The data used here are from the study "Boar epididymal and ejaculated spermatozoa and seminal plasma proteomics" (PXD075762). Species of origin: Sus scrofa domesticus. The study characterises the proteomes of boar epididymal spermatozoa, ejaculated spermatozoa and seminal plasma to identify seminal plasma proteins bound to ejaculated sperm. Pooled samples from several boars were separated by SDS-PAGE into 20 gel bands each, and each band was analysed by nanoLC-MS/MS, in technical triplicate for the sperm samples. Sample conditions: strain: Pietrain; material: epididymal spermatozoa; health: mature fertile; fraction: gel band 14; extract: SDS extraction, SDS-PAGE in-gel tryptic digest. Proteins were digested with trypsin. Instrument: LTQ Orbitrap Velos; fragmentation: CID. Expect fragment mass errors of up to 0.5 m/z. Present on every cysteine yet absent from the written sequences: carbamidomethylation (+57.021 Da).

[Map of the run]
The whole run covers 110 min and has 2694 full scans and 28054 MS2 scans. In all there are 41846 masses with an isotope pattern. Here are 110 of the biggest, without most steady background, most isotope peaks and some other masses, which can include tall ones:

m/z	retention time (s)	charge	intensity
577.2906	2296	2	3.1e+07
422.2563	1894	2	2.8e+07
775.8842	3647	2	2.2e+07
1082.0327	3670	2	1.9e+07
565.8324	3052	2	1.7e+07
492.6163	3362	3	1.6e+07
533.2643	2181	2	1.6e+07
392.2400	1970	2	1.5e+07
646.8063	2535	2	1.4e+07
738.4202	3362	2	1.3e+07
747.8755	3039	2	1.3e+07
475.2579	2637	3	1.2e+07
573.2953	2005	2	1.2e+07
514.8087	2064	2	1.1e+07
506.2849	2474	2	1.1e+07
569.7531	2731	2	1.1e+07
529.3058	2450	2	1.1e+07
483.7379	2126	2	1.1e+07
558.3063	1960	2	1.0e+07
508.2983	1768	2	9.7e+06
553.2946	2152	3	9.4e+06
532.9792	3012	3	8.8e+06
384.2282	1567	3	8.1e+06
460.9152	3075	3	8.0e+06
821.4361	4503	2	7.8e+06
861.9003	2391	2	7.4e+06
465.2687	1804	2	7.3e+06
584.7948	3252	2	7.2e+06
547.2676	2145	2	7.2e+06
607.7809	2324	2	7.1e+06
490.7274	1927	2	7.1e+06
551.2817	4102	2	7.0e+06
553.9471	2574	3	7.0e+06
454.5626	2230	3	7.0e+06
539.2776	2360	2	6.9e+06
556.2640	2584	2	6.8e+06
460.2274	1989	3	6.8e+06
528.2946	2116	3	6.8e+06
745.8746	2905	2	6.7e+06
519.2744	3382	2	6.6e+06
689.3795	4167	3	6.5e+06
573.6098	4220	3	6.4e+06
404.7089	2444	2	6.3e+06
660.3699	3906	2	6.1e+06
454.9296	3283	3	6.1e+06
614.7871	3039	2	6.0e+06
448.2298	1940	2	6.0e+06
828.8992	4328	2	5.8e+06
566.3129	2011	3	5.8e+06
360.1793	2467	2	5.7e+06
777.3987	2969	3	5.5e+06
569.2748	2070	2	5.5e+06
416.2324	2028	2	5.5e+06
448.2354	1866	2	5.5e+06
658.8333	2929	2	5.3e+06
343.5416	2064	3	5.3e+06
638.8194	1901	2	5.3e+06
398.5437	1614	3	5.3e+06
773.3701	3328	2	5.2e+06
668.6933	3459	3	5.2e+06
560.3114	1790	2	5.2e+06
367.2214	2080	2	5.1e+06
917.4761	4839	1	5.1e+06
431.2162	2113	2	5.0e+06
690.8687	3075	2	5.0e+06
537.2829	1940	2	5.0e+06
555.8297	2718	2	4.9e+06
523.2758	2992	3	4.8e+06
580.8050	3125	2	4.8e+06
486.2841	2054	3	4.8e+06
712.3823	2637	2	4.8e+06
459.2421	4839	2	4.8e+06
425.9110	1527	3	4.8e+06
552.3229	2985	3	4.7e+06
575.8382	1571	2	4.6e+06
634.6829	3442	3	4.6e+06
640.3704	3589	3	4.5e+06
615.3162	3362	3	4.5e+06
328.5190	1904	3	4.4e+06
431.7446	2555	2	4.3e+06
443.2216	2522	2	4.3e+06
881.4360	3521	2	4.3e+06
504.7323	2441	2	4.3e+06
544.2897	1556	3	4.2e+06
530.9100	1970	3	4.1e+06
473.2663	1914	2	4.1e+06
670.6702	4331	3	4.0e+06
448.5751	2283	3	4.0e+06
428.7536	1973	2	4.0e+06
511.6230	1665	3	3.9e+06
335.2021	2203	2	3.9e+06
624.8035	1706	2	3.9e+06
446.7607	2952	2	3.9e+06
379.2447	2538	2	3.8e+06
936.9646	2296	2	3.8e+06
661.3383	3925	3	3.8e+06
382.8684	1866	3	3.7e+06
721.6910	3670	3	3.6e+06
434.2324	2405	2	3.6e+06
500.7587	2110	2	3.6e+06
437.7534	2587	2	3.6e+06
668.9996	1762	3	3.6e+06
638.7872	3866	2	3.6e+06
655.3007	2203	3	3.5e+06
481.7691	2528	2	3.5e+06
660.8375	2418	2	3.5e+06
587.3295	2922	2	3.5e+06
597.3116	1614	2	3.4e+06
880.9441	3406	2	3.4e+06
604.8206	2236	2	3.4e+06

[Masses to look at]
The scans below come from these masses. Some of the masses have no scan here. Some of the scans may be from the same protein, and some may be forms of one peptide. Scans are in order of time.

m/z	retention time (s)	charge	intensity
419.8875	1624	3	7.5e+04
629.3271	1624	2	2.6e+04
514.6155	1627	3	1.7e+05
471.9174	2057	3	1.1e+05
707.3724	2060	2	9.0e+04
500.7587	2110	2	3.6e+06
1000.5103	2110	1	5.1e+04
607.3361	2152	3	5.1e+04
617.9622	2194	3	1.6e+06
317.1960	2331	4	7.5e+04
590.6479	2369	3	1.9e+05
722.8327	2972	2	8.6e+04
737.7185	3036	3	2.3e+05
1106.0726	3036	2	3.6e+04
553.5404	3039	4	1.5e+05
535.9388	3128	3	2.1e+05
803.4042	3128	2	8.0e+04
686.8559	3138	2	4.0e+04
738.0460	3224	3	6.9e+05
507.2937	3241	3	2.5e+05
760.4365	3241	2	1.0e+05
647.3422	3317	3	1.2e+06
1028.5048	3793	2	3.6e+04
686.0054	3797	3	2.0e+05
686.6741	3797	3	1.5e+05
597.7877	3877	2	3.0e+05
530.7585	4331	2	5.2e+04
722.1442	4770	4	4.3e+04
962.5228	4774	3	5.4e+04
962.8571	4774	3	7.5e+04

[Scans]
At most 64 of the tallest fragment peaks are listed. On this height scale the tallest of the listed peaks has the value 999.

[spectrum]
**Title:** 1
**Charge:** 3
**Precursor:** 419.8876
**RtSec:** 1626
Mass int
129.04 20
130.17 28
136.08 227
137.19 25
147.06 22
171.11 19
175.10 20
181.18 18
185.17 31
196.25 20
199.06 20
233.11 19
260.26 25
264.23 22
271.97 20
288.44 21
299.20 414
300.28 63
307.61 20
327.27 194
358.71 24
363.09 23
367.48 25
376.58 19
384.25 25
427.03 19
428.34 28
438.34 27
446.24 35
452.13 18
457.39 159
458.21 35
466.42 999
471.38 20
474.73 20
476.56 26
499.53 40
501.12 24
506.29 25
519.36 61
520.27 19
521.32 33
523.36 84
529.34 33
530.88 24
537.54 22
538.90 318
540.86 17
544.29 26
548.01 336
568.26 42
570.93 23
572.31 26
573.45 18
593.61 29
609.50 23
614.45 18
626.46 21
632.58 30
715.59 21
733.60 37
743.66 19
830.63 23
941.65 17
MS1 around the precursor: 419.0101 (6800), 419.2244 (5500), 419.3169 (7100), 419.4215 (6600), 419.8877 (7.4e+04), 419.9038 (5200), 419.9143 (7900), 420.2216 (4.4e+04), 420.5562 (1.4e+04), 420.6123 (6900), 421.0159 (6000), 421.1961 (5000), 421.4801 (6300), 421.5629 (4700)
Explained peaks:
| m/z | ion |
|---|---|
| 466.42 | y8 2+ |
| 299.20 | a2 |
| 548.01 | y9 2+ |
| 538.90 | y9-H2O 2+ |
| 136.08 | Y immonium |
| 327.27 | b2 |
| 457.39 | y8-H2O 2+ |
| 519.36 | y4 |
| 733.60 | y6 |
| 632.58 | y5 |
| 428.34 | b3 |
| 367.48 | y6 2+ |
| 260.26 | y4 2+ |
| 830.63 | y7 |
| 626.46 | b5 |
| 715.59 | y6-H2O |
| 520.27 | y4 M+1 |
Candidates, best first: {"YYTPTISREK": "almost certain, 99%"}
Protein: Proteasome subunit beta (PSMB2, A0A0B8RVK4)

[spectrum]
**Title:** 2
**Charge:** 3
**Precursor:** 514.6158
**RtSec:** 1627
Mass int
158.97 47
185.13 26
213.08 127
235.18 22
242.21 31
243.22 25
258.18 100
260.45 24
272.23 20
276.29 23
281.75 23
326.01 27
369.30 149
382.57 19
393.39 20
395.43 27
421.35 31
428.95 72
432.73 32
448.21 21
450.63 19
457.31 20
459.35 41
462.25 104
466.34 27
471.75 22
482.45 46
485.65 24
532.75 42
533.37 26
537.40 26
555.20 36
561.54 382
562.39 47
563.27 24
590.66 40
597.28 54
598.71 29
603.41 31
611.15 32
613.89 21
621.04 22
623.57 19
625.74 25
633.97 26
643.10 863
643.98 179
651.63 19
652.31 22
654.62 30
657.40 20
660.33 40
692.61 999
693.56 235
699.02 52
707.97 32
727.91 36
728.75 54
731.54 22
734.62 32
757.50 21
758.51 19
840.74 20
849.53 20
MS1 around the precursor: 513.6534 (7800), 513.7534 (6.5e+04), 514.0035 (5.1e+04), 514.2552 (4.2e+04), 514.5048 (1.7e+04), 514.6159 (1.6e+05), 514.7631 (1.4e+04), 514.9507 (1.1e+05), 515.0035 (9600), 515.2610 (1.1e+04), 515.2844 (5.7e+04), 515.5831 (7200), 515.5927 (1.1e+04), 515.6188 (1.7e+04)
Explained peaks:
| m/z | ion |
|---|---|
| 692.61 | y12 2+ |
| 643.10 | y11 2+ |
| 561.54 | y10 2+ |
| 462.25 | y12 3+ |
| 258.18 | b3 |
| 158.97 | b2 |
| 459.35 | y8 2+ |
| 727.91 | y13 2+ |
| 421.35 | b4 |
| 603.41 | y5 |
| 731.54 | y6 |
Candidates, best first: {"SAVYGFADKSQLKK": "almost certain, 99%"}
Protein: Saccharopine dehydrogenase-like oxidoreductase (SCCPDH, A0A4X1T7E3)

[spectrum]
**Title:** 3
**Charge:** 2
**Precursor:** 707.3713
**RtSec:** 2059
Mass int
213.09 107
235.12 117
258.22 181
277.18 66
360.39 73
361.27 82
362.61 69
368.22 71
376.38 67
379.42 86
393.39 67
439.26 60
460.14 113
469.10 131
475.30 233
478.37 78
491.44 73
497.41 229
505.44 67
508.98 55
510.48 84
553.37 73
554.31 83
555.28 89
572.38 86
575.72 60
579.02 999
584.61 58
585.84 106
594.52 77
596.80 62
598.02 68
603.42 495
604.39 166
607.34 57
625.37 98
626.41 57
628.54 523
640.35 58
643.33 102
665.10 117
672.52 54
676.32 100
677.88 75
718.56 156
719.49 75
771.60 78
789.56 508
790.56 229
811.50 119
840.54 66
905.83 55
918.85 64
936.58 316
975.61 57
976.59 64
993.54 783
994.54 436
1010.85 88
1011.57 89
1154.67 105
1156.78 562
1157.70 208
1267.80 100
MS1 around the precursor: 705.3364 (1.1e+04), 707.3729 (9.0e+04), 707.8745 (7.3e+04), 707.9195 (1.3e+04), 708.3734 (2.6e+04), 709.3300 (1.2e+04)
Relative to scan 2, this peptide measures about 128.10 Da lighter. Recurring here: that scan's b3. Shifted by that mass, divided by the ion's charge: that scan's y5 to 475.30 (y4 here), y6 to 603.42 (y5 here), y10 2+ to 497.41 (y9 2+ here), y11 2+ to 579.02 (y10 2+ here), y12 2+ to 628.54 (y11 2+ here).
Explained peaks:
| m/z | ion |
|---|---|
| 579.02 | y10 2+ |
| 993.54 | y9 |
| 1156.78 | y10 |
| 628.54 | y11 2+ |
| 789.56 | y7 |
| 603.42 | y5 |
| 994.54 | y9 M+1 |
| 936.58 | y8 |
| 475.30 | y4 |
| 790.56 | y7 M+1 |
| 497.41 | y9 2+ |
| 1157.70 | y10 M+1 |
| 258.22 | b3 |
| 604.39 | y5 M+1 |
| 718.56 | y6 |
| 469.10 | y8 2+ |
| 811.50 | b8 |
| 460.14 | b5-H2O or y8-H2O 2+ |
| 1154.67 | b11 |
| 1267.80 | b12 |
| 625.37 | b6 |
| 478.37 | b5 |
| 771.60 | y7-H2O |
| 719.49 | y6 M+1 |
| 393.39 | a4 |
| 976.59 | y9-NH3 |
| 975.61 | y9-H2O |
| 607.34 | b6-H2O |
Candidates, best first: {"SAVYGFADKSQLK": "almost certain, 99%"}
Protein: Saccharopine dehydrogenase-like oxidoreductase (SCCPDH, A0A4X1T7E3)

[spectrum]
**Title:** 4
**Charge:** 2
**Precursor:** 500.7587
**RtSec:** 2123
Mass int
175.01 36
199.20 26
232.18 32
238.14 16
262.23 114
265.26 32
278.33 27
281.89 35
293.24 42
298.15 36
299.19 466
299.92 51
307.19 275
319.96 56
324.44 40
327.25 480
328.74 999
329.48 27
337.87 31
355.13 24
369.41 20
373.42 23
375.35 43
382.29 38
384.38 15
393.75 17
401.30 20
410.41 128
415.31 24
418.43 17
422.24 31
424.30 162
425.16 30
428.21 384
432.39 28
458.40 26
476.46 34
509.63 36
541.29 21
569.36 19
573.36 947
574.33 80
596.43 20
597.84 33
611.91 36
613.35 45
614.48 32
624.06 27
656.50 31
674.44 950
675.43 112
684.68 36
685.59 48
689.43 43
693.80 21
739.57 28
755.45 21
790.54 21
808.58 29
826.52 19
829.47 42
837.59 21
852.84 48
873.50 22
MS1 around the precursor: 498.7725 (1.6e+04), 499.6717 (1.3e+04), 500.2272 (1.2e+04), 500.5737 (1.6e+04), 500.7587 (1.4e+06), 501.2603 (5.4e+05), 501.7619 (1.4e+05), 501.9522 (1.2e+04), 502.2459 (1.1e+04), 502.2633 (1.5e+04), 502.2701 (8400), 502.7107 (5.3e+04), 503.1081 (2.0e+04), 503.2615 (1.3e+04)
Against scan 1, the neutral mass is about 257.14 Da lighter. The peaks in common include scan 1's b2 and b3. Shifted by that mass: that scan's y4 to 262.23 (y2 here), y5 to 375.35 (y3 here), y7 to 573.36 (y5 here).
Explained peaks:
| m/z | ion |
|---|---|
| 328.74 | y6-H2O 2+ |
| 674.44 | y6 |
| 573.36 | y5 |
| 327.25 | b2 |
| 299.19 | a2 |
| 428.21 | b3 |
| 410.41 | y7-H2O 2+ or b3-H2O |
| 262.23 | y2 |
| 675.43 | y6 M+1 |
| 574.33 | y5 M+1 |
| 375.35 | y3 |
| 656.50 | y6-H2O |
| 739.57 | b6 |
| 458.40 | y4-H2O |
| 837.59 | y7 |
| 826.52 | b7 |
Candidates, best first: {"YYTPTISR": "almost certain, 99%"}
Protein: Proteasome subunit beta (PSMB2, A0A0B8RVK4)

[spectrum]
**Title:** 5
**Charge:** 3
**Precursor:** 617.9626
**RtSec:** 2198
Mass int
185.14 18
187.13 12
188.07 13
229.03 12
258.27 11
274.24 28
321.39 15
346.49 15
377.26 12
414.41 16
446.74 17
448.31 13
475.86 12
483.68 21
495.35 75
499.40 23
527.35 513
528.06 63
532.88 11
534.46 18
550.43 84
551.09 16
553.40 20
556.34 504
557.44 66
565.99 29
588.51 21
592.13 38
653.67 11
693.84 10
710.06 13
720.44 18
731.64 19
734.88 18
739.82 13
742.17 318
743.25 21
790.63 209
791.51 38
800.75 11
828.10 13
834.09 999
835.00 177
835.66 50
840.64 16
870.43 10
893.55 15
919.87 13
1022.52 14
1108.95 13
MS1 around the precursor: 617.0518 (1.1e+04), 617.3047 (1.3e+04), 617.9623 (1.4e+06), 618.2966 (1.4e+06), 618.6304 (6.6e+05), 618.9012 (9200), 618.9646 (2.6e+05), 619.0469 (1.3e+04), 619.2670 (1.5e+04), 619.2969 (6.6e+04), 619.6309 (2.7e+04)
Explained peaks:
| m/z | ion |
|---|---|
| 834.09 | y15 2+ |
| 527.35 | b5 |
| 499.40 | a5 |
Candidates, best first: {"GQLVENNSVTEFSGENK": "highly likely, 85%"}
Protein: Serine/threonine-protein kinase RIO2 (A0A8D1AM72)

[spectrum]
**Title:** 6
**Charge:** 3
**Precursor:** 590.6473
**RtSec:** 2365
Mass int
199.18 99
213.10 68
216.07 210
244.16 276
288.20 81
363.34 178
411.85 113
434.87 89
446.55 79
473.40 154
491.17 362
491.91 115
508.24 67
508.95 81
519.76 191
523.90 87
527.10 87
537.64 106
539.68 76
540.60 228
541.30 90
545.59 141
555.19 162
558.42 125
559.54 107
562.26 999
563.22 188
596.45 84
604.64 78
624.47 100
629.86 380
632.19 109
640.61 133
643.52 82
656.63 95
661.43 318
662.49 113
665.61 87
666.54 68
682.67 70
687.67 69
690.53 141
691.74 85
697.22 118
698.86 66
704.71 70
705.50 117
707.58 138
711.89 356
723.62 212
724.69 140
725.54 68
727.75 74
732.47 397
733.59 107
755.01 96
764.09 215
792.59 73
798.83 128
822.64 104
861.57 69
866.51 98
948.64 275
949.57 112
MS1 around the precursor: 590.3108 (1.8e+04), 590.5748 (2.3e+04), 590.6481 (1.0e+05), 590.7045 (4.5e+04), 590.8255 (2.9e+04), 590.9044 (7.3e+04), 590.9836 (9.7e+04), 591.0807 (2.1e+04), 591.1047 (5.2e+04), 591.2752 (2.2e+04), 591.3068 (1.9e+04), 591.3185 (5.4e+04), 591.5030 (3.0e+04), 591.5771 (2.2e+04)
Explained peaks:
| m/z | ion |
|---|---|
| 562.26 | y5 |
| 732.47 | y7 |
| 491.17 | y4 |
| 661.43 | y6 |
| 244.16 | b2 |
| 948.64 | y9 |
| 764.09 | y14 2+ |
| 723.62 | b6 |
| 519.76 | b9 2+ |
| 563.22 | y5 M+1 |
| 363.34 | y3 |
| 473.40 | y4-H2O |
| 707.58 | y13 2+ |
| 640.61 | b12 2+ |
| 798.83 | b15 2+ |
| 705.50 | b6-H2O |
| 411.85 | b7 2+ |
| 662.49 | y6 M+1 |
| 949.57 | y9 M+1 |
| 733.59 | y7 M+1 |
| 822.64 | b7 |
| 643.52 | y12 2+ |
| 446.55 | b8-H2O 2+ |
| 704.71 | b13 2+ |
| 861.57 | y8 |
Candidates, best first: {"GWLKTHVSEAVAQSTR": "almost certain, 99%"}
Protein: a variant or close relative of Triosephosphate isomerase (TPI1, Q29371)

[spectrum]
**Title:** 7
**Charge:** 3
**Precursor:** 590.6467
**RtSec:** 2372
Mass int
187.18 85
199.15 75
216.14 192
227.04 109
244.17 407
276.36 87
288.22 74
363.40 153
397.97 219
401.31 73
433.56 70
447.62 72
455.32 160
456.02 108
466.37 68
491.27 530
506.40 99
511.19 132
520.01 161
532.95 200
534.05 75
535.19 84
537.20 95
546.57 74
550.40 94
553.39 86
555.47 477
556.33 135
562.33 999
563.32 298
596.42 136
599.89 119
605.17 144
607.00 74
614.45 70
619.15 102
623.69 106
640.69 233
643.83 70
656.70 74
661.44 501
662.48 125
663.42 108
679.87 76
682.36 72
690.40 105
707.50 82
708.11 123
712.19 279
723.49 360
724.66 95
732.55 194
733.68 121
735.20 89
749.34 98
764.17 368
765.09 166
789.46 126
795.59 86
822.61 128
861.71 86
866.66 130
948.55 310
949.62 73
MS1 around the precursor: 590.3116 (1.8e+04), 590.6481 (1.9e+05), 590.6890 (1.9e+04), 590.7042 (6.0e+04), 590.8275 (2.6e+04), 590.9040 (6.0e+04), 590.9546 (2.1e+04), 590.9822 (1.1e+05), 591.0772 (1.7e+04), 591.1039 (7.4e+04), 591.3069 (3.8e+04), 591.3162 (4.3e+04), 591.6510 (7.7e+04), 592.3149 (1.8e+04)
Same precursor as scan 6 and at about the same time. Recurring here: scan 6's y3, y4, y5, y6, y7, y9, y13 2+ and y14 2+.
Explained peaks:
| m/z | ion |
|---|---|
| 562.33 | y5 |
| 491.27 | y4 |
| 661.44 | y6 |
| 555.47 | b10 2+ |
| 244.17 | b2 |
| 764.17 | y14 2+ |
| 723.49 | b6 |
| 948.55 | y9 |
| 563.32 | y5 M+1 |
| 640.69 | b12 2+ |
| 732.55 | y7 |
| 216.14 | a2 |
| 520.01 | b9 2+ |
| 455.32 | b8 2+ |
| 363.40 | y3 |
| 605.17 | b11 2+ |
| 822.61 | b7 |
| 789.46 | b15-H2O 2+ |
| 662.48 | y6 M+1 |
| 733.68 | y7 M+1 |
| 724.66 | b6 M+1 |
| 276.36 | y2 |
| 707.50 | y13 2+ |
| 546.57 | b10-H2O 2+ |
| 949.62 | y9 M+1 |
Candidates, best first: {"GWLKTHVSEAVAQSTR": "almost certain, 99%"}
Protein: a variant or close relative of Triosephosphate isomerase (TPI1, Q29371)

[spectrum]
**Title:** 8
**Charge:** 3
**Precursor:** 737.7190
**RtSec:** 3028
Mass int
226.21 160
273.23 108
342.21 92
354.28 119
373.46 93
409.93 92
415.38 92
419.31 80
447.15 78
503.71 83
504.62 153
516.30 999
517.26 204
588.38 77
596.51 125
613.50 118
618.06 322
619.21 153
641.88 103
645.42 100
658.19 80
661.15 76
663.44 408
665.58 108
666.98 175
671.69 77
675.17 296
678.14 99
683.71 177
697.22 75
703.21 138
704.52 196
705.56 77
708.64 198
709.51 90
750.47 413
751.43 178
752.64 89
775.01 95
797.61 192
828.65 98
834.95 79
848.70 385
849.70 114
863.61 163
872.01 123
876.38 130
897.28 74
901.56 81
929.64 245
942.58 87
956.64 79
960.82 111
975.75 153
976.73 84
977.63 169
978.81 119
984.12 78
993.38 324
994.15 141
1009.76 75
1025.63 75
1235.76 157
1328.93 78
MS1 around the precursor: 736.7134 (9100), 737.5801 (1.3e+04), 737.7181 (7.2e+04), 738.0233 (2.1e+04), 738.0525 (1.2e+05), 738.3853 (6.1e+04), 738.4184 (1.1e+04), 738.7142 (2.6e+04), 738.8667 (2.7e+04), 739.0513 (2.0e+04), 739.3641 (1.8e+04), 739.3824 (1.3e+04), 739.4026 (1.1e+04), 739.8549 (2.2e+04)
Explained peaks:
| m/z | ion |
|---|---|
| 516.30 | y5 |
| 750.47 | y7 |
| 663.44 | y6 |
| 848.70 | b15 2+ |
| 993.38 | y18 2+ |
| 618.06 | b11 2+ |
| 675.17 | b12 2+ |
| 517.26 | y5 M+1 |
| 751.43 | y7 M+1 |
| 977.63 | y9 |
| 863.61 | y8 or a8 |
| 978.81 | y9 M+1 |
| 613.50 | a6 |
| 273.23 | y3-H2O |
| 645.42 | y6-H2O |
| 775.01 | b14 2+ |
| 342.21 | b3 |
| 419.31 | y4 |
| 984.12 | y18-H2O 2+ |
| 661.15 | y12 2+ |
| 897.28 | b16 2+ |
Candidates, best first: {"IIDKNGIHDLDNISFPKQGS": "almost certain, 99%"}
Protein: Proteasome subunit beta (PSMB2, A0A0B8RVK4)

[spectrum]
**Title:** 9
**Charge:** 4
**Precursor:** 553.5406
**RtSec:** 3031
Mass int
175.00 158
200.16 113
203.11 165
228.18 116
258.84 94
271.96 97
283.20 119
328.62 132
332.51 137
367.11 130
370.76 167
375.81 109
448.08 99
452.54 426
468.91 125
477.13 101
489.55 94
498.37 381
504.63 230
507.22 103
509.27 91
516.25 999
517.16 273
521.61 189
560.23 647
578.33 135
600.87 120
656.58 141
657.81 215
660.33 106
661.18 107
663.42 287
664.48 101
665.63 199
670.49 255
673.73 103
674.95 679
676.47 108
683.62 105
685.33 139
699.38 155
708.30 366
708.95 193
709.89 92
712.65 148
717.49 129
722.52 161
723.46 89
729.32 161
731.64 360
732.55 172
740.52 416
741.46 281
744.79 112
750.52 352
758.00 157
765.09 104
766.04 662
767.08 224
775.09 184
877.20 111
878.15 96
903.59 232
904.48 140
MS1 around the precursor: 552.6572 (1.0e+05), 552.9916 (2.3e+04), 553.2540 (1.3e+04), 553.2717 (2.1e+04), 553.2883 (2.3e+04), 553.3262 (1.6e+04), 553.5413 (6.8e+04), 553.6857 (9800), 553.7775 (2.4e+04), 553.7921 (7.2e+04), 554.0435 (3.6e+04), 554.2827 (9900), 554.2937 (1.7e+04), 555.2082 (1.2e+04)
Same neutral mass as scan 8, at another charge and at about the same time. Recurring here: scan 8's b12 2+, b14 2+, y5, y6, y7 and y12 2+.
Explained peaks:
| m/z | ion |
|---|---|
| 516.25 | y5 |
| 674.95 | b12 2+ |
| 766.04 | b14-H2O 2+ |
| 560.23 | b10 2+ |
| 731.64 | b13 2+ |
| 750.52 | y7 |
| 663.42 | y6 |
| 517.16 | y5 M+1 |
| 775.09 | b14 2+ |
| 729.32 | y13 2+ |
| 661.18 | y12 2+ |
| 664.48 | y6 M+1 |
Candidates, best first: {"IIDKNGIHDLDNISFPKQGS": "highly likely, 90%"}
Protein: Proteasome subunit beta (PSMB2, A0A0B8RVK4)

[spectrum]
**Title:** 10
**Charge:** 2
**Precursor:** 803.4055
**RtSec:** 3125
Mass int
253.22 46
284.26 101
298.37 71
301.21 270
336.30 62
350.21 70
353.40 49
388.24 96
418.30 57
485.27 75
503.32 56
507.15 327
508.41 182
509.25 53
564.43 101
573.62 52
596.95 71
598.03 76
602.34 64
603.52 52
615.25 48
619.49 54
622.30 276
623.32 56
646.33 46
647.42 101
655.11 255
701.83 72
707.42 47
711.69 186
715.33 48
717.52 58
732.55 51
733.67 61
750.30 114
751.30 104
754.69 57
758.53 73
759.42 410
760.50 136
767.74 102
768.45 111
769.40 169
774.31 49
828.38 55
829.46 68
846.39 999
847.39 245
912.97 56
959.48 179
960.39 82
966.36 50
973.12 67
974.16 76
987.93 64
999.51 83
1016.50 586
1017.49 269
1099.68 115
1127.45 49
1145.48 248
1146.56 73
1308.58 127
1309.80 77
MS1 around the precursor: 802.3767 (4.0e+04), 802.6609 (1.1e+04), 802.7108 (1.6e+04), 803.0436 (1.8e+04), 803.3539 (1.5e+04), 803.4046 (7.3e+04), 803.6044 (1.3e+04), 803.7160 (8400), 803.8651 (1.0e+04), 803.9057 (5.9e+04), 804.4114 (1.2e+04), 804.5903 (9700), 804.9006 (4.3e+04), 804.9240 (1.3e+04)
Explained peaks:
| m/z | ion |
|---|---|
| 846.39 | y7 |
| 1016.50 | y9 |
| 759.42 | y6 |
| 507.15 | y4 |
| 622.30 | y5 |
| 1017.49 | y9 M+1 |
| 655.11 | y11 2+ |
| 1145.48 | y10 |
| 711.69 | y12 2+ |
| 959.48 | y8 |
| 1308.58 | y11 |
| 1099.68 | b10 |
| 564.43 | y10-H2O 2+ |
| 647.42 | b6 |
| 999.51 | y9-NH3 |
| 960.39 | y8 M+1 |
| 1146.56 | y10 M+1 |
| 298.37 | b3 |
| 623.32 | y5 M+1 |
| 828.38 | y7-H2O |
| 619.49 | a6 |
| 1127.45 | y10-H2O |
Candidates, best first: {"ALLYEGISHDFQGR": "almost certain, 99%"}
Protein: Sperm microtubule inner protein 1 C-terminal domain-containing protein (A0A8D1RAW0)

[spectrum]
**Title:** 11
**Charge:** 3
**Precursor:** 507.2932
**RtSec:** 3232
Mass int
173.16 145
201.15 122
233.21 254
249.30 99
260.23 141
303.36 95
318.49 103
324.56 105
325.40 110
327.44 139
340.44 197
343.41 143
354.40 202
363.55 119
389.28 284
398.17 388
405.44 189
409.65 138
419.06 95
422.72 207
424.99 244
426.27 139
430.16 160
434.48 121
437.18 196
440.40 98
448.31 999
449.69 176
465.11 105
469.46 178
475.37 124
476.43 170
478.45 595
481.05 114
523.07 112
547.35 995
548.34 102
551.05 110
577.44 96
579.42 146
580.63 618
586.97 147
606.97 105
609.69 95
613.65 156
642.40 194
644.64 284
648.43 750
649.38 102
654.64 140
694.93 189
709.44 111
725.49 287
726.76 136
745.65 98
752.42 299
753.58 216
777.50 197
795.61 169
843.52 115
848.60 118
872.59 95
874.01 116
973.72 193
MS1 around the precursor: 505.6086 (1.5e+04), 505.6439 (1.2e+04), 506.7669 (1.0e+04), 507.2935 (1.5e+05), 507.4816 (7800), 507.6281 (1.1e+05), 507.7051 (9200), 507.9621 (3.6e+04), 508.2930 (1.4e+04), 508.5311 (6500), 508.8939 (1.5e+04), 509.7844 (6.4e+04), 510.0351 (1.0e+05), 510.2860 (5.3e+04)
Explained peaks:
| m/z | ion |
|---|---|
| 448.31 | y3 |
| 547.35 | y4 |
| 648.43 | y5 |
| 580.63 | y10-H2O 2+ |
| 478.45 | b9-H2O 2+ |
| 398.17 | y6 2+ |
| 725.49 | b7 |
| 354.40 | b7-H2O 2+ |
| 973.72 | b9 |
| 363.55 | b7 2+ |
| 548.34 | y4 M+1 |
| 649.38 | y5 M+1 |
| 440.40 | b4 |
| 872.59 | b8 |
Candidates, best first: {"LTKPLTAFTVCLR": "almost certain, 99%"}
Protein: C-reactive protein (CRP, O19062)

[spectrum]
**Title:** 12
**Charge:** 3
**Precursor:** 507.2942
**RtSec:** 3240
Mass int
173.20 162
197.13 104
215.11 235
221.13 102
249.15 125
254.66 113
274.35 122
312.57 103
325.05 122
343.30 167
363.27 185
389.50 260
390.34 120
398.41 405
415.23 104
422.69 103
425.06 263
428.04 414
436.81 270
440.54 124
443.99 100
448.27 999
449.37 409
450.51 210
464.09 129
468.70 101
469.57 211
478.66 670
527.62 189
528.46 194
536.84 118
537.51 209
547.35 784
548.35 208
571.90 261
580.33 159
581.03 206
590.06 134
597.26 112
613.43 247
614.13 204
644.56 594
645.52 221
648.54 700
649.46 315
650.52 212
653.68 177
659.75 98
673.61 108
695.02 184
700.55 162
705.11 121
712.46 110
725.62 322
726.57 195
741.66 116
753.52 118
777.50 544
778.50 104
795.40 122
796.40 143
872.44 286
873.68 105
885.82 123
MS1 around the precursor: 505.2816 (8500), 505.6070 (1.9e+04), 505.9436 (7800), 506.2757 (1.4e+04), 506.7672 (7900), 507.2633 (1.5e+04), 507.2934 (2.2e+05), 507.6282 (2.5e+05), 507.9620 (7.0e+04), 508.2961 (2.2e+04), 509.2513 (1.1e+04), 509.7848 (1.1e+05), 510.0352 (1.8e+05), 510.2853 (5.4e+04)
The same precursor as scan 11 and at about the same time. Shared peaks include scan 11's b7, b7 2+, b8, y3, y4, y5 and y6 2+.
Explained peaks:
| m/z | ion |
|---|---|
| 448.27 | y3 |
| 547.35 | y4 |
| 648.54 | y5 |
| 428.04 | b8-H2O 2+ |
| 449.37 | y3 M+1 |
| 398.41 | y6 2+ |
| 725.62 | b7 |
| 649.46 | y5 M+1 |
| 872.44 | b8 |
| 436.81 | b8 2+ |
| 215.11 | b2 |
| 548.35 | y4 M+1 |
| 726.57 | b7 M+1 |
| 363.27 | b7 2+ |
| 653.68 | y11 2+ |
| 343.30 | b3 |
| 795.40 | y6 |
| 274.35 | y4 2+ |
| 536.84 | b10 2+ |
| 673.61 | b12 2+ |
| 197.13 | b2-H2O |
Candidates, best first: {"LTKPLTAFTVCLR": "almost certain, 99%"}
Protein: C-reactive protein (CRP, O19062)

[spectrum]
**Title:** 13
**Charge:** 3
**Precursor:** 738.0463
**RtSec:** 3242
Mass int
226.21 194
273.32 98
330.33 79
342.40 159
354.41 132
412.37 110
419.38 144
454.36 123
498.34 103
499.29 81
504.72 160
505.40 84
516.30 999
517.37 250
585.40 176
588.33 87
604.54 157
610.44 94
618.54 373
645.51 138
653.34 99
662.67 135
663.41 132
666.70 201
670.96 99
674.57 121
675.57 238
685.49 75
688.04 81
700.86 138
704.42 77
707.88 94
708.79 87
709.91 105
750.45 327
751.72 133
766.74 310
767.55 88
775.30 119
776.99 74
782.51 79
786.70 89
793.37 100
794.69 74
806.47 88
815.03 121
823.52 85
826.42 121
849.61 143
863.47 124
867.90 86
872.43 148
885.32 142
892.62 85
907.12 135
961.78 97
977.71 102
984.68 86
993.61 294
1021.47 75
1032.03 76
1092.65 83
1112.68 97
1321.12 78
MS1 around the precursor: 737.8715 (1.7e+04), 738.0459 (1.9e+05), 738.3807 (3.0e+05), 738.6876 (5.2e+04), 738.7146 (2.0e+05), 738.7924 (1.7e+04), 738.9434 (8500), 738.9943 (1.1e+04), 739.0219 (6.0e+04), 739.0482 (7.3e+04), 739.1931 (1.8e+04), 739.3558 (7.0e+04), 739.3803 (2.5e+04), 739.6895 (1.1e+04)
Against scan 8, the neutral mass is about 0.98 Da heavier. Shared peaks include that scan's b11 2+, b12 2+, y4, y5, y6, y7, y9 and y18 2+.
Explained peaks:
| m/z | ion |
|---|---|
| 516.30 | y5 |
| 618.54 | b11 2+ |
| 750.45 | y7 |
| 766.74 | b14-H2O 2+ |
| 993.61 | y18 2+ |
| 517.37 | y5 M+1 |
| 675.57 | b12 2+ |
| 585.40 | b5 |
| 342.40 | b3 |
| 419.38 | y4 |
| 663.41 | y6 |
| 863.47 | y8 |
| 498.34 | y5-H2O |
| 977.71 | y9 |
| 961.78 | b17 2+ |
| 984.68 | y18-H2O 2+ |
| 892.62 | b8 |
| 1092.65 | y10 |
| 776.99 | y14-H2O 2+ |
Candidates, best first: {"IIDKN(+0.98)GIHDLDNISFPKQGS": "more likely than not, 80%"}
Protein: Proteasome subunit beta (PSMB2, A0A0B8RVK4), if the peptide is right

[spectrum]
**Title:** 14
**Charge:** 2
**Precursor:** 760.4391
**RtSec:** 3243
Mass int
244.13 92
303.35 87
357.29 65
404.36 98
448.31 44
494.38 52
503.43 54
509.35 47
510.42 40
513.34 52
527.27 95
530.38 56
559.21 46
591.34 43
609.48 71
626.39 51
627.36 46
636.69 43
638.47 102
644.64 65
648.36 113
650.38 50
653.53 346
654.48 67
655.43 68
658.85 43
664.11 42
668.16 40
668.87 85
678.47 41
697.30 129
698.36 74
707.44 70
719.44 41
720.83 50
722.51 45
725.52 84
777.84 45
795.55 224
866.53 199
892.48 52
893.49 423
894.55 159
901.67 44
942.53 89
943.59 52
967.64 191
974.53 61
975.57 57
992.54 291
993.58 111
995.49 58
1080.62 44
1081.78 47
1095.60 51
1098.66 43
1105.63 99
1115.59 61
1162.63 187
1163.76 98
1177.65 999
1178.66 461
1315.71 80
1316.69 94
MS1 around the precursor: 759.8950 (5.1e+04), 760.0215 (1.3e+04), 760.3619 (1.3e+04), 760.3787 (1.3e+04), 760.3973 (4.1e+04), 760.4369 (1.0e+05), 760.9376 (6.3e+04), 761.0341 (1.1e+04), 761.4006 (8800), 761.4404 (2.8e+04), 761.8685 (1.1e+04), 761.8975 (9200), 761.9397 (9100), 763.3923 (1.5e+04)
Same neutral mass as scan 12, at another charge and at about the same time. Recurring here: that scan's b7, y3, y5, y6 and y11 2+.
Explained peaks:
| m/z | ion |
|---|---|
| 1177.65 | y10 |
| 1178.66 | y10 M+1 |
| 653.53 | y11 2+ |
| 795.55 | y6 |
| 866.53 | y7 |
| 967.64 | y8 |
| 648.36 | y5 |
| 725.52 | b7 |
| 707.44 | b7-H2O |
| 654.48 | b6 |
| 530.38 | y4-NH3 |
| 1080.62 | y9 |
| 448.31 | y3 |
Candidates, best first: {"LTKPLTAFTVCLR": "almost certain, 99%"}
Protein: C-reactive protein (CRP, O19062)

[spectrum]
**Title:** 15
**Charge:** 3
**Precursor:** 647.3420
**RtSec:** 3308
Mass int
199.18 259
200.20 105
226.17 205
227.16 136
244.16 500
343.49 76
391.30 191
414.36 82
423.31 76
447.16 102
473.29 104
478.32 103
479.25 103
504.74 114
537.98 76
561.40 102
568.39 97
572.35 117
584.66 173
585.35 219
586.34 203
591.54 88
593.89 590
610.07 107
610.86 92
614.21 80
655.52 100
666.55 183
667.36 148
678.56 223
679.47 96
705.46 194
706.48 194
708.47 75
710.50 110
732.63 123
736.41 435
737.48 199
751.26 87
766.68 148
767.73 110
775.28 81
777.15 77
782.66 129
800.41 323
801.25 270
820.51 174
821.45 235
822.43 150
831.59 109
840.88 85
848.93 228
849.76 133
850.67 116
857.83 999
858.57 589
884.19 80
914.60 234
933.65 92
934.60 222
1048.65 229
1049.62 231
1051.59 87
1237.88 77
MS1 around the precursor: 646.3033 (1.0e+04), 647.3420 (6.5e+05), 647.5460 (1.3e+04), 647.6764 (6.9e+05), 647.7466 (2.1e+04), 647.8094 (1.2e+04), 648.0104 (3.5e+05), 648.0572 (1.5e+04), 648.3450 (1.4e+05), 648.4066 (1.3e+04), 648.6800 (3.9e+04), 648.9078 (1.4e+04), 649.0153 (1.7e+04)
Explained peaks:
| m/z | ion |
|---|---|
| 857.83 | y15 2+ |
| 244.16 | y2 |
| 199.18 | a2 |
| 1048.65 | y9 |
| 678.56 | y12 2+ |
| 585.35 | b5 |
| 226.17 | y2-H2O |
| 705.46 | y6 |
| 391.30 | y3 |
| 666.55 | b12-H2O 2+ |
| 820.51 | y7 |
| 766.68 | b14-H2O 2+ |
| 572.35 | y15 3+ |
| 478.32 | y4 |
| 568.39 | b5-NH3 |
| 933.65 | y8 |
| 591.54 | y5 |
Candidates, best first: {"IIDKN(+0.98)GIHDLDNISFPK": "more likely than not, 80%", "IIDKNGIHDLDN(+0.98)ISFPK": "less likely, 15%"}
Too few site-determining ions to place the modification firmly.
Protein: Proteasome subunit beta (PSMB2, A0A0B8RVK4)

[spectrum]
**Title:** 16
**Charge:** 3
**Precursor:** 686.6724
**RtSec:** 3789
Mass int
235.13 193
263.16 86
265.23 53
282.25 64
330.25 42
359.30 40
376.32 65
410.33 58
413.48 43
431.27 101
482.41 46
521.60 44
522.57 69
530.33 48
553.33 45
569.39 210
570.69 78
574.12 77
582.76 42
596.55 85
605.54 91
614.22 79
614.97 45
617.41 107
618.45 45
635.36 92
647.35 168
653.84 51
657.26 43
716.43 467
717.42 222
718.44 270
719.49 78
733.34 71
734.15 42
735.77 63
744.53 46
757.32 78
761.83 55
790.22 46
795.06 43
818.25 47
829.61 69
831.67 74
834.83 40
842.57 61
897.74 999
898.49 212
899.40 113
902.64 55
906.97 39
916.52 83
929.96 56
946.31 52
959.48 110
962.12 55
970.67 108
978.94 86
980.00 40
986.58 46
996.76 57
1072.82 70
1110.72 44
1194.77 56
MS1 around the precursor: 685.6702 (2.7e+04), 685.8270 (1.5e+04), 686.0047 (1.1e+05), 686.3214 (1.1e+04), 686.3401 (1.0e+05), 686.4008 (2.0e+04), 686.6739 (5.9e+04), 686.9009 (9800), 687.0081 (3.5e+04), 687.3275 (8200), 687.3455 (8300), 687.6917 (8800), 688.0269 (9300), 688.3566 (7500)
Explained peaks:
| m/z | ion |
|---|---|
| 897.74 | y15 2+ |
| 716.43 | y6 |
| 717.42 | y6 M+1 |
| 569.39 | y5 |
| 235.13 | a2 |
| 647.35 | y16-H2O 3+ or y16-NH3 3+ |
| 959.48 | b8-H2O |
| 605.54 | b10-H2O 2+ |
| 978.94 | y16 2+ |
| 263.16 | b2 |
| 916.52 | y8 |
| 829.61 | y7 |
| 1194.77 | y10 |
| 482.41 | y4 |
| 744.53 | b12 2+ |
Candidates, best first: {"VYTDLNRDYSLFSYATK picked at isotope +2": "almost certain, 98%"}
Protein: C-reactive protein (CRP, O19062)

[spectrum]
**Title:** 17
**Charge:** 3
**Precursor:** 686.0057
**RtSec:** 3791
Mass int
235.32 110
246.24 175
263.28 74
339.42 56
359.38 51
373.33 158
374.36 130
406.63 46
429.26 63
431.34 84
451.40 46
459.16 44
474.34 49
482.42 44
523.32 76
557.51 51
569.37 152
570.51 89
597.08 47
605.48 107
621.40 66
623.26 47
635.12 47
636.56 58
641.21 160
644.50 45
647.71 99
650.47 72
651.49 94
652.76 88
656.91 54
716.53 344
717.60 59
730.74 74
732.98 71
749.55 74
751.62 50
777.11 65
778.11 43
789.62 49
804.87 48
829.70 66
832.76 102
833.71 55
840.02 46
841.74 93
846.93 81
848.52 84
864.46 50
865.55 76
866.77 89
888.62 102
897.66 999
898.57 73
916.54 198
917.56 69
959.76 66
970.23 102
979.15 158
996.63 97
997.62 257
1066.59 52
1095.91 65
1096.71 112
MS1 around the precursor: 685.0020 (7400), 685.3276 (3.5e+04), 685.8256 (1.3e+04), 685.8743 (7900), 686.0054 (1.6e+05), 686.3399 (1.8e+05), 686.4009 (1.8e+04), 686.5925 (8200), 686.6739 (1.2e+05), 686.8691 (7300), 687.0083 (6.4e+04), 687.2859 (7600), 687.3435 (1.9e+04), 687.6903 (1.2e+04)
Explained peaks:
| m/z | ion |
|---|---|
| 897.66 | y15 2+ |
| 716.53 | y6 |
| 916.54 | y8 |
| 979.15 | y16 2+ |
| 569.37 | y5 |
| 235.32 | a2 |
| 605.48 | b10-H2O 2+ |
| 888.62 | y15-H2O 2+ |
| 970.23 | y16-H2O 2+ |
| 846.93 | y14 2+ |
| 263.28 | b2 |
| 732.98 | y12 2+ |
| 917.56 | y8 M+1 |
| 829.70 | y7 |
| 717.60 | y6 M+1 |
| 789.62 | y13 2+ |
| 482.42 | y4 |
Candidates, best first: {"VYTDLNRDYSLFSYATK": "almost certain, 99%"}
Protein: C-reactive protein (CRP, O19062)

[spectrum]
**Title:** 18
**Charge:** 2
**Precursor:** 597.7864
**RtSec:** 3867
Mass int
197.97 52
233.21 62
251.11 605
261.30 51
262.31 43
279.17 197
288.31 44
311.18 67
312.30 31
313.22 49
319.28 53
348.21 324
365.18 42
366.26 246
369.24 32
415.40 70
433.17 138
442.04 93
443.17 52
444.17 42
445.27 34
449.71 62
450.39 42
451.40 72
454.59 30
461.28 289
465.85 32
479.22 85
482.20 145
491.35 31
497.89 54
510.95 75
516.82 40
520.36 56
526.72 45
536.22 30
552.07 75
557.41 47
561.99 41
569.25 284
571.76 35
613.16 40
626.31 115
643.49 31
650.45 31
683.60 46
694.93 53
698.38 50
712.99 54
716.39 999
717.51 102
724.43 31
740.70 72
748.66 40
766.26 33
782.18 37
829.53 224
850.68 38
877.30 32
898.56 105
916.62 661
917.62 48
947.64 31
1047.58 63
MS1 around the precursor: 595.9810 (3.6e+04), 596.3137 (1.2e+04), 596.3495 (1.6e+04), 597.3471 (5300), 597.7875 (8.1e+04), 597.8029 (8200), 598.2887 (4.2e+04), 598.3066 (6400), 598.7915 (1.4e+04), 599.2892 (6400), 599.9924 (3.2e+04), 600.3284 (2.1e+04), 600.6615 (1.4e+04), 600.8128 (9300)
Compared with scan 17, the neutral mass is about 861.44 Da lighter. Recurring here: scan 17's y4, y5, y6, y7 and y8.
Explained peaks:
| m/z | ion |
|---|---|
| 716.39 | y6 |
| 916.62 | y8 |
| 251.11 | a2 |
| 348.21 | b3-H2O |
| 461.28 | b4-H2O |
| 569.25 | y5 |
| 366.26 | b3 |
| 829.53 | y7 |
| 279.17 | b2 |
| 482.20 | y4 |
| 626.31 | b5 |
| 898.56 | y8-H2O |
| 717.51 | y6 M+1 |
| 479.22 | b4 |
| 319.28 | y3 |
| 698.38 | y6-H2O |
| 917.62 | y8 M+1 |
| 947.64 | b8 |
Candidates, best first: {"DYSLFSYATK": "almost certain, 99%"}
Protein: C-reactive protein (CRP, O19062)

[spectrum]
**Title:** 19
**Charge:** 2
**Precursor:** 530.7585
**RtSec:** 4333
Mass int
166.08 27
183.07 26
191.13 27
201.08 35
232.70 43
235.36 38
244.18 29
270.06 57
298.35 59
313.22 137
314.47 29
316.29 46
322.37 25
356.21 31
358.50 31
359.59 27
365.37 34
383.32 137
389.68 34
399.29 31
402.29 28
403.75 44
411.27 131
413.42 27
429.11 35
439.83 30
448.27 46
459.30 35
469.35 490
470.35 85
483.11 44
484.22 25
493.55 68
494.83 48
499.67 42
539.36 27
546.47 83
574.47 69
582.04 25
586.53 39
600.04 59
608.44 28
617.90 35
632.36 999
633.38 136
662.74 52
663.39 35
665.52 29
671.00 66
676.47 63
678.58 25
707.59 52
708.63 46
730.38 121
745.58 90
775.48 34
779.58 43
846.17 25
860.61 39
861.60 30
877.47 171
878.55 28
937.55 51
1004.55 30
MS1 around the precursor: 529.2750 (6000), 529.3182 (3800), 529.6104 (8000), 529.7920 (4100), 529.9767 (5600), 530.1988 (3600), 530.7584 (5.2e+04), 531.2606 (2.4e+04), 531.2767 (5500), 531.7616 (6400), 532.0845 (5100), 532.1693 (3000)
Explained peaks:
| m/z | ion |
|---|---|
| 632.36 | y4 |
| 469.35 | y3 |
| 877.47 | b7-H2O |
| 313.22 | y2 |
| 633.38 | y4 M+1 |
| 411.27 | b4-H2O |
| 730.38 | b6-H2O |
| 745.58 | y5 |
| 470.35 | y3 M+1 |
| 316.29 | b3 |
| 201.08 | b2 |
| 166.08 | y1 |
| 183.07 | b2-H2O |
Candidates, best first: {"EADLYRFF": "almost certain, 99%"}
Protein: Armadillo repeat containing 3 (ARMC3, A0A8D0YQZ7)

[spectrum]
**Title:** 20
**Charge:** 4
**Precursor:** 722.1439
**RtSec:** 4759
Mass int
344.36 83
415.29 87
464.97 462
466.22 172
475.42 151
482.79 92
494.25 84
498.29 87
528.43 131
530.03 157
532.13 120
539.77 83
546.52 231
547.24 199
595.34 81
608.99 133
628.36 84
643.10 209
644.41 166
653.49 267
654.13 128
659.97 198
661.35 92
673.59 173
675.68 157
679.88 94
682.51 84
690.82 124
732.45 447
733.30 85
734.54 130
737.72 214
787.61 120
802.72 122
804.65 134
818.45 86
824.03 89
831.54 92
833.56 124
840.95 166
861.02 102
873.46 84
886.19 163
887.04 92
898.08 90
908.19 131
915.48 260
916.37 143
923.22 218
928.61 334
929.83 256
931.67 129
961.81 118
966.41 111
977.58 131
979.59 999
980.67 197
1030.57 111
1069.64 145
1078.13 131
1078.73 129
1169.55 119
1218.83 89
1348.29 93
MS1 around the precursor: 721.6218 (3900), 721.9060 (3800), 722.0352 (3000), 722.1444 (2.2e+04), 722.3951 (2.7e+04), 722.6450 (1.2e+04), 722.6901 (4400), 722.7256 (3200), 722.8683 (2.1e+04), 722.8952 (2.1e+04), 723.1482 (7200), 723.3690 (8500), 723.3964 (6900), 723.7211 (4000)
Explained peaks:
| m/z | ion |
|---|---|
| 979.59 | b17 2+ |
| 464.97 | y9 2+ |
| 732.45 | y7 |
| 928.61 | y9 |
| 915.48 | b16 2+ |
| 546.52 | y6 |
| 923.22 | y17 2+ |
| 475.42 | y5 |
| 528.43 | y6-H2O |
| 833.56 | b15 2+ |
| 831.54 | y8 |
| 733.30 | y7 M+1 |
| 344.36 | y4-H2O |
| 595.34 | b6-NH3 |
Candidates, best first: {"VIADNVKDWNKVVLAYEPVWAIGTGK": "highly likely, 90%"}
Protein: Triosephosphate isomerase (TPI1, Q29371)

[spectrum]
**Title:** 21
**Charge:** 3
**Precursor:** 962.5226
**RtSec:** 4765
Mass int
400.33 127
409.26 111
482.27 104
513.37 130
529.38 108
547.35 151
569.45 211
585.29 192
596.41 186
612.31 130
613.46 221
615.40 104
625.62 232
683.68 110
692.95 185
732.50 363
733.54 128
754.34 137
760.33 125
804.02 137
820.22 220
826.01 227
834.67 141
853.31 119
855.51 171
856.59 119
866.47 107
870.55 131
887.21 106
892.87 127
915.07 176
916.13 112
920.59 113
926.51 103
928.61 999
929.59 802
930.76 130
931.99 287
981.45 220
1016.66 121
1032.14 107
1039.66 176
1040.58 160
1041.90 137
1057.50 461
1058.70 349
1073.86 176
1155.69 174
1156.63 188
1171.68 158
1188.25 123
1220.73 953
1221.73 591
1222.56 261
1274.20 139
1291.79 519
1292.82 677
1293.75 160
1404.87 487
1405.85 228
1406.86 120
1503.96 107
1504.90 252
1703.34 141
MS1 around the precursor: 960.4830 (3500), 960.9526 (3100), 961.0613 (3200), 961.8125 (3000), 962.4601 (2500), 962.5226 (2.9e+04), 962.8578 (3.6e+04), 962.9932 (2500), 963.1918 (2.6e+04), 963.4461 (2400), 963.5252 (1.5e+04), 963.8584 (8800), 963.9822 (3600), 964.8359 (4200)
Same neutral mass as scan 20, at another charge and at about the same time. Recurring here: that scan's b16 2+, y7 and y9.
Explained peaks:
| m/z | ion |
|---|---|
| 928.61 | y9 |
| 1220.73 | y11 |
| 1292.82 | y23-H2O 2+ |
| 1221.73 | y11 M+1 |
| 1291.79 | y12 |
| 1404.87 | y13 |
| 1057.50 | y10 |
| 732.50 | y7 |
| 1405.85 | y13 M+1 |
| 915.07 | b16 2+ |
| 1039.66 | y10-H2O |
| 1073.86 | y19 2+ |
| 1155.69 | b10 |
| 855.51 | b8 |
| 513.37 | b5 |
| 612.31 | b6 |
| 733.54 | y7 M+1 |
| 856.59 | b8 M+1 |
| 529.38 | y6-NH3 or y10 2+ |
| 1503.96 | y14 |
| 866.47 | y16 2+ |
Candidates, best first: {"VIADNVKDWNKVVLAYEPVWAIGTGK": "almost certain, 99%"}
Protein: Triosephosphate isomerase (TPI1, Q29371)

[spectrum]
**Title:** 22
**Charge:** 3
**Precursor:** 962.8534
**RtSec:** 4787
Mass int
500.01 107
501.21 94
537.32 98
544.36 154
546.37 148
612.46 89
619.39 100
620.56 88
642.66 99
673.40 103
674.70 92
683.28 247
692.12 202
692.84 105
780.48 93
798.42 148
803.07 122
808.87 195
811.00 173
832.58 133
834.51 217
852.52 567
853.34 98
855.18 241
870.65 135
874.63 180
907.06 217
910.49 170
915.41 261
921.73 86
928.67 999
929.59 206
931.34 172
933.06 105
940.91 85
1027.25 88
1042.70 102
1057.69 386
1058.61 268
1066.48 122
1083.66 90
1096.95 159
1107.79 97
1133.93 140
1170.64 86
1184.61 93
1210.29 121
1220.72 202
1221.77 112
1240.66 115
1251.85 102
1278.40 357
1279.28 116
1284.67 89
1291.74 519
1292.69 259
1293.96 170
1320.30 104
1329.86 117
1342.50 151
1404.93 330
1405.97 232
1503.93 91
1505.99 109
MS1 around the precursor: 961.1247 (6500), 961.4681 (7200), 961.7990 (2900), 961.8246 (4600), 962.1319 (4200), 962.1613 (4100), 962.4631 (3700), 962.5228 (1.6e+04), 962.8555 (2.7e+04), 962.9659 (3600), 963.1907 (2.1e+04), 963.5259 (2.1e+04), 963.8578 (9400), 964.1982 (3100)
Explained peaks:
| m/z | ion |
|---|---|
| 928.67 | y9 |
| 1291.74 | y12 |
| 1057.69 | y10 |
| 1404.93 | y13 |
| 1058.61 | y10 M+1 |
| 1292.69 | y12 M+1 |
| 1405.97 | y13 M+1 |
| 929.59 | y9 M+1 |
| 1220.72 | y11 |
| 1342.50 | b24 2+ |
| 546.37 | y6 |
| 1221.77 | y11 M+1 |
| 1503.93 | y14 |
| 612.46 | b6 |
| 1284.67 | b11 |
Candidates, best first: {"VIADNVKDWN(+0.98)KVVLAYEPVWAIGTGK": "about even, 45%", "VIADN(+0.98)VKDWNKVVLAYEPVWAIGTGK": "less likely, 30%"}
Too few site-determining ions to place the modification firmly.
Protein: Triosephosphate isomerase (TPI1, Q29371), if the peptide is right

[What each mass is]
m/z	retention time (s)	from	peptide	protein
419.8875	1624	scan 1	YYTPTISREK	PSMB2
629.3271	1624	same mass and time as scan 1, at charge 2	YYTPTISREK	PSMB2
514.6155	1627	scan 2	SAVYGFADKSQLKK	SCCPDH
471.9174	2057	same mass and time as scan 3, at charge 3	SAVYGFADKSQLK	SCCPDH
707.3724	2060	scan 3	SAVYGFADKSQLK	SCCPDH
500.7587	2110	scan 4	YYTPTISR	PSMB2
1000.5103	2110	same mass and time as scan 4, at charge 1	YYTPTISR	PSMB2
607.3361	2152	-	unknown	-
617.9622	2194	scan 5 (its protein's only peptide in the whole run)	GQLVENNSVTEFSGENK	Serine/threonine-protein kinase RIO2 (A0A8D1AM72) (rests on one peptide)
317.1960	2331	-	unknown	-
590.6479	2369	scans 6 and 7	GWLKTHVSEAVAQSTR	a variant or close relative of TPI1
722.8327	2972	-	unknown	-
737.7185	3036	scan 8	IIDKNGIHDLDNISFPKQGS	PSMB2
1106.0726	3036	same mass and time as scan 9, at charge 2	IIDKNGIHDLDNISFPKQGS	PSMB2
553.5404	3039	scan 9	IIDKNGIHDLDNISFPKQGS	PSMB2
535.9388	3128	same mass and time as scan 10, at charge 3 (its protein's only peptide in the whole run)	ALLYEGISHDFQGR	Sperm microtubule inner protein 1 C-terminal domain-containing protein (A0A8D1RAW0) (rests on one peptide)
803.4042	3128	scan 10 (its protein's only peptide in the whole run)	ALLYEGISHDFQGR	Sperm microtubule inner protein 1 C-terminal domain-containing protein (A0A8D1RAW0) (rests on one peptide)
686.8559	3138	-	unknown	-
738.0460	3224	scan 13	IIDKN(+0.98)GIHDLDNISFPKQGS (uncertain)	PSMB2, if the peptide is right
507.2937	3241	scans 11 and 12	LTKPLTAFTVCLR	CRP
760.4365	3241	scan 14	LTKPLTAFTVCLR	CRP
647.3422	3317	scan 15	IIDKN(+0.98)GIHDLDNISFPK (site uncertain)	PSMB2
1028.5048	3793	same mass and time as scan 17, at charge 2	VYTDLNRDYSLFSYATK	CRP
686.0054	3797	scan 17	VYTDLNRDYSLFSYATK	CRP
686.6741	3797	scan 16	VYTDLNRDYSLFSYATK picked at isotope +2	CRP
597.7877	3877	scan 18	DYSLFSYATK	CRP
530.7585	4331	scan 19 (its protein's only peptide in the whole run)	EADLYRFF	ARMC3 (rests on one peptide)
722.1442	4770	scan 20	VIADNVKDWNKVVLAYEPVWAIGTGK	TPI1
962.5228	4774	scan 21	VIADNVKDWNKVVLAYEPVWAIGTGK	TPI1
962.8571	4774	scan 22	VIADNVKDWN(+0.98)KVVLAYEPVWAIGTGK (only a guess)	TPI1, if the peptide is right

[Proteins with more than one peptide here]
- Scans 1, 4, 8, 9 and 15: 4 peptides of Proteasome subunit beta (PSMB2, A0A0B8RVK4). These scans cover residues 146-155 and 182-201 of its 201 residues. Scan 13 may belong here too.
- Scans 2 and 3: 2 peptides of Saccharopine dehydrogenase-like oxidoreductase (SCCPDH, A0A4X1T7E3). These scans cover residues 199-212 of its 429 residues.
- Scans 6, 7, 20 and 21: 2 peptides of Triosephosphate isomerase (TPI1, Q29371) or of its close relatives. Scan 22 may belong here too.
- Scans 11, 12, 14, 16, 17 and 18: 3 peptides of C-reactive protein (CRP, O19062). These scans cover residues 45-74 of its 222 residues.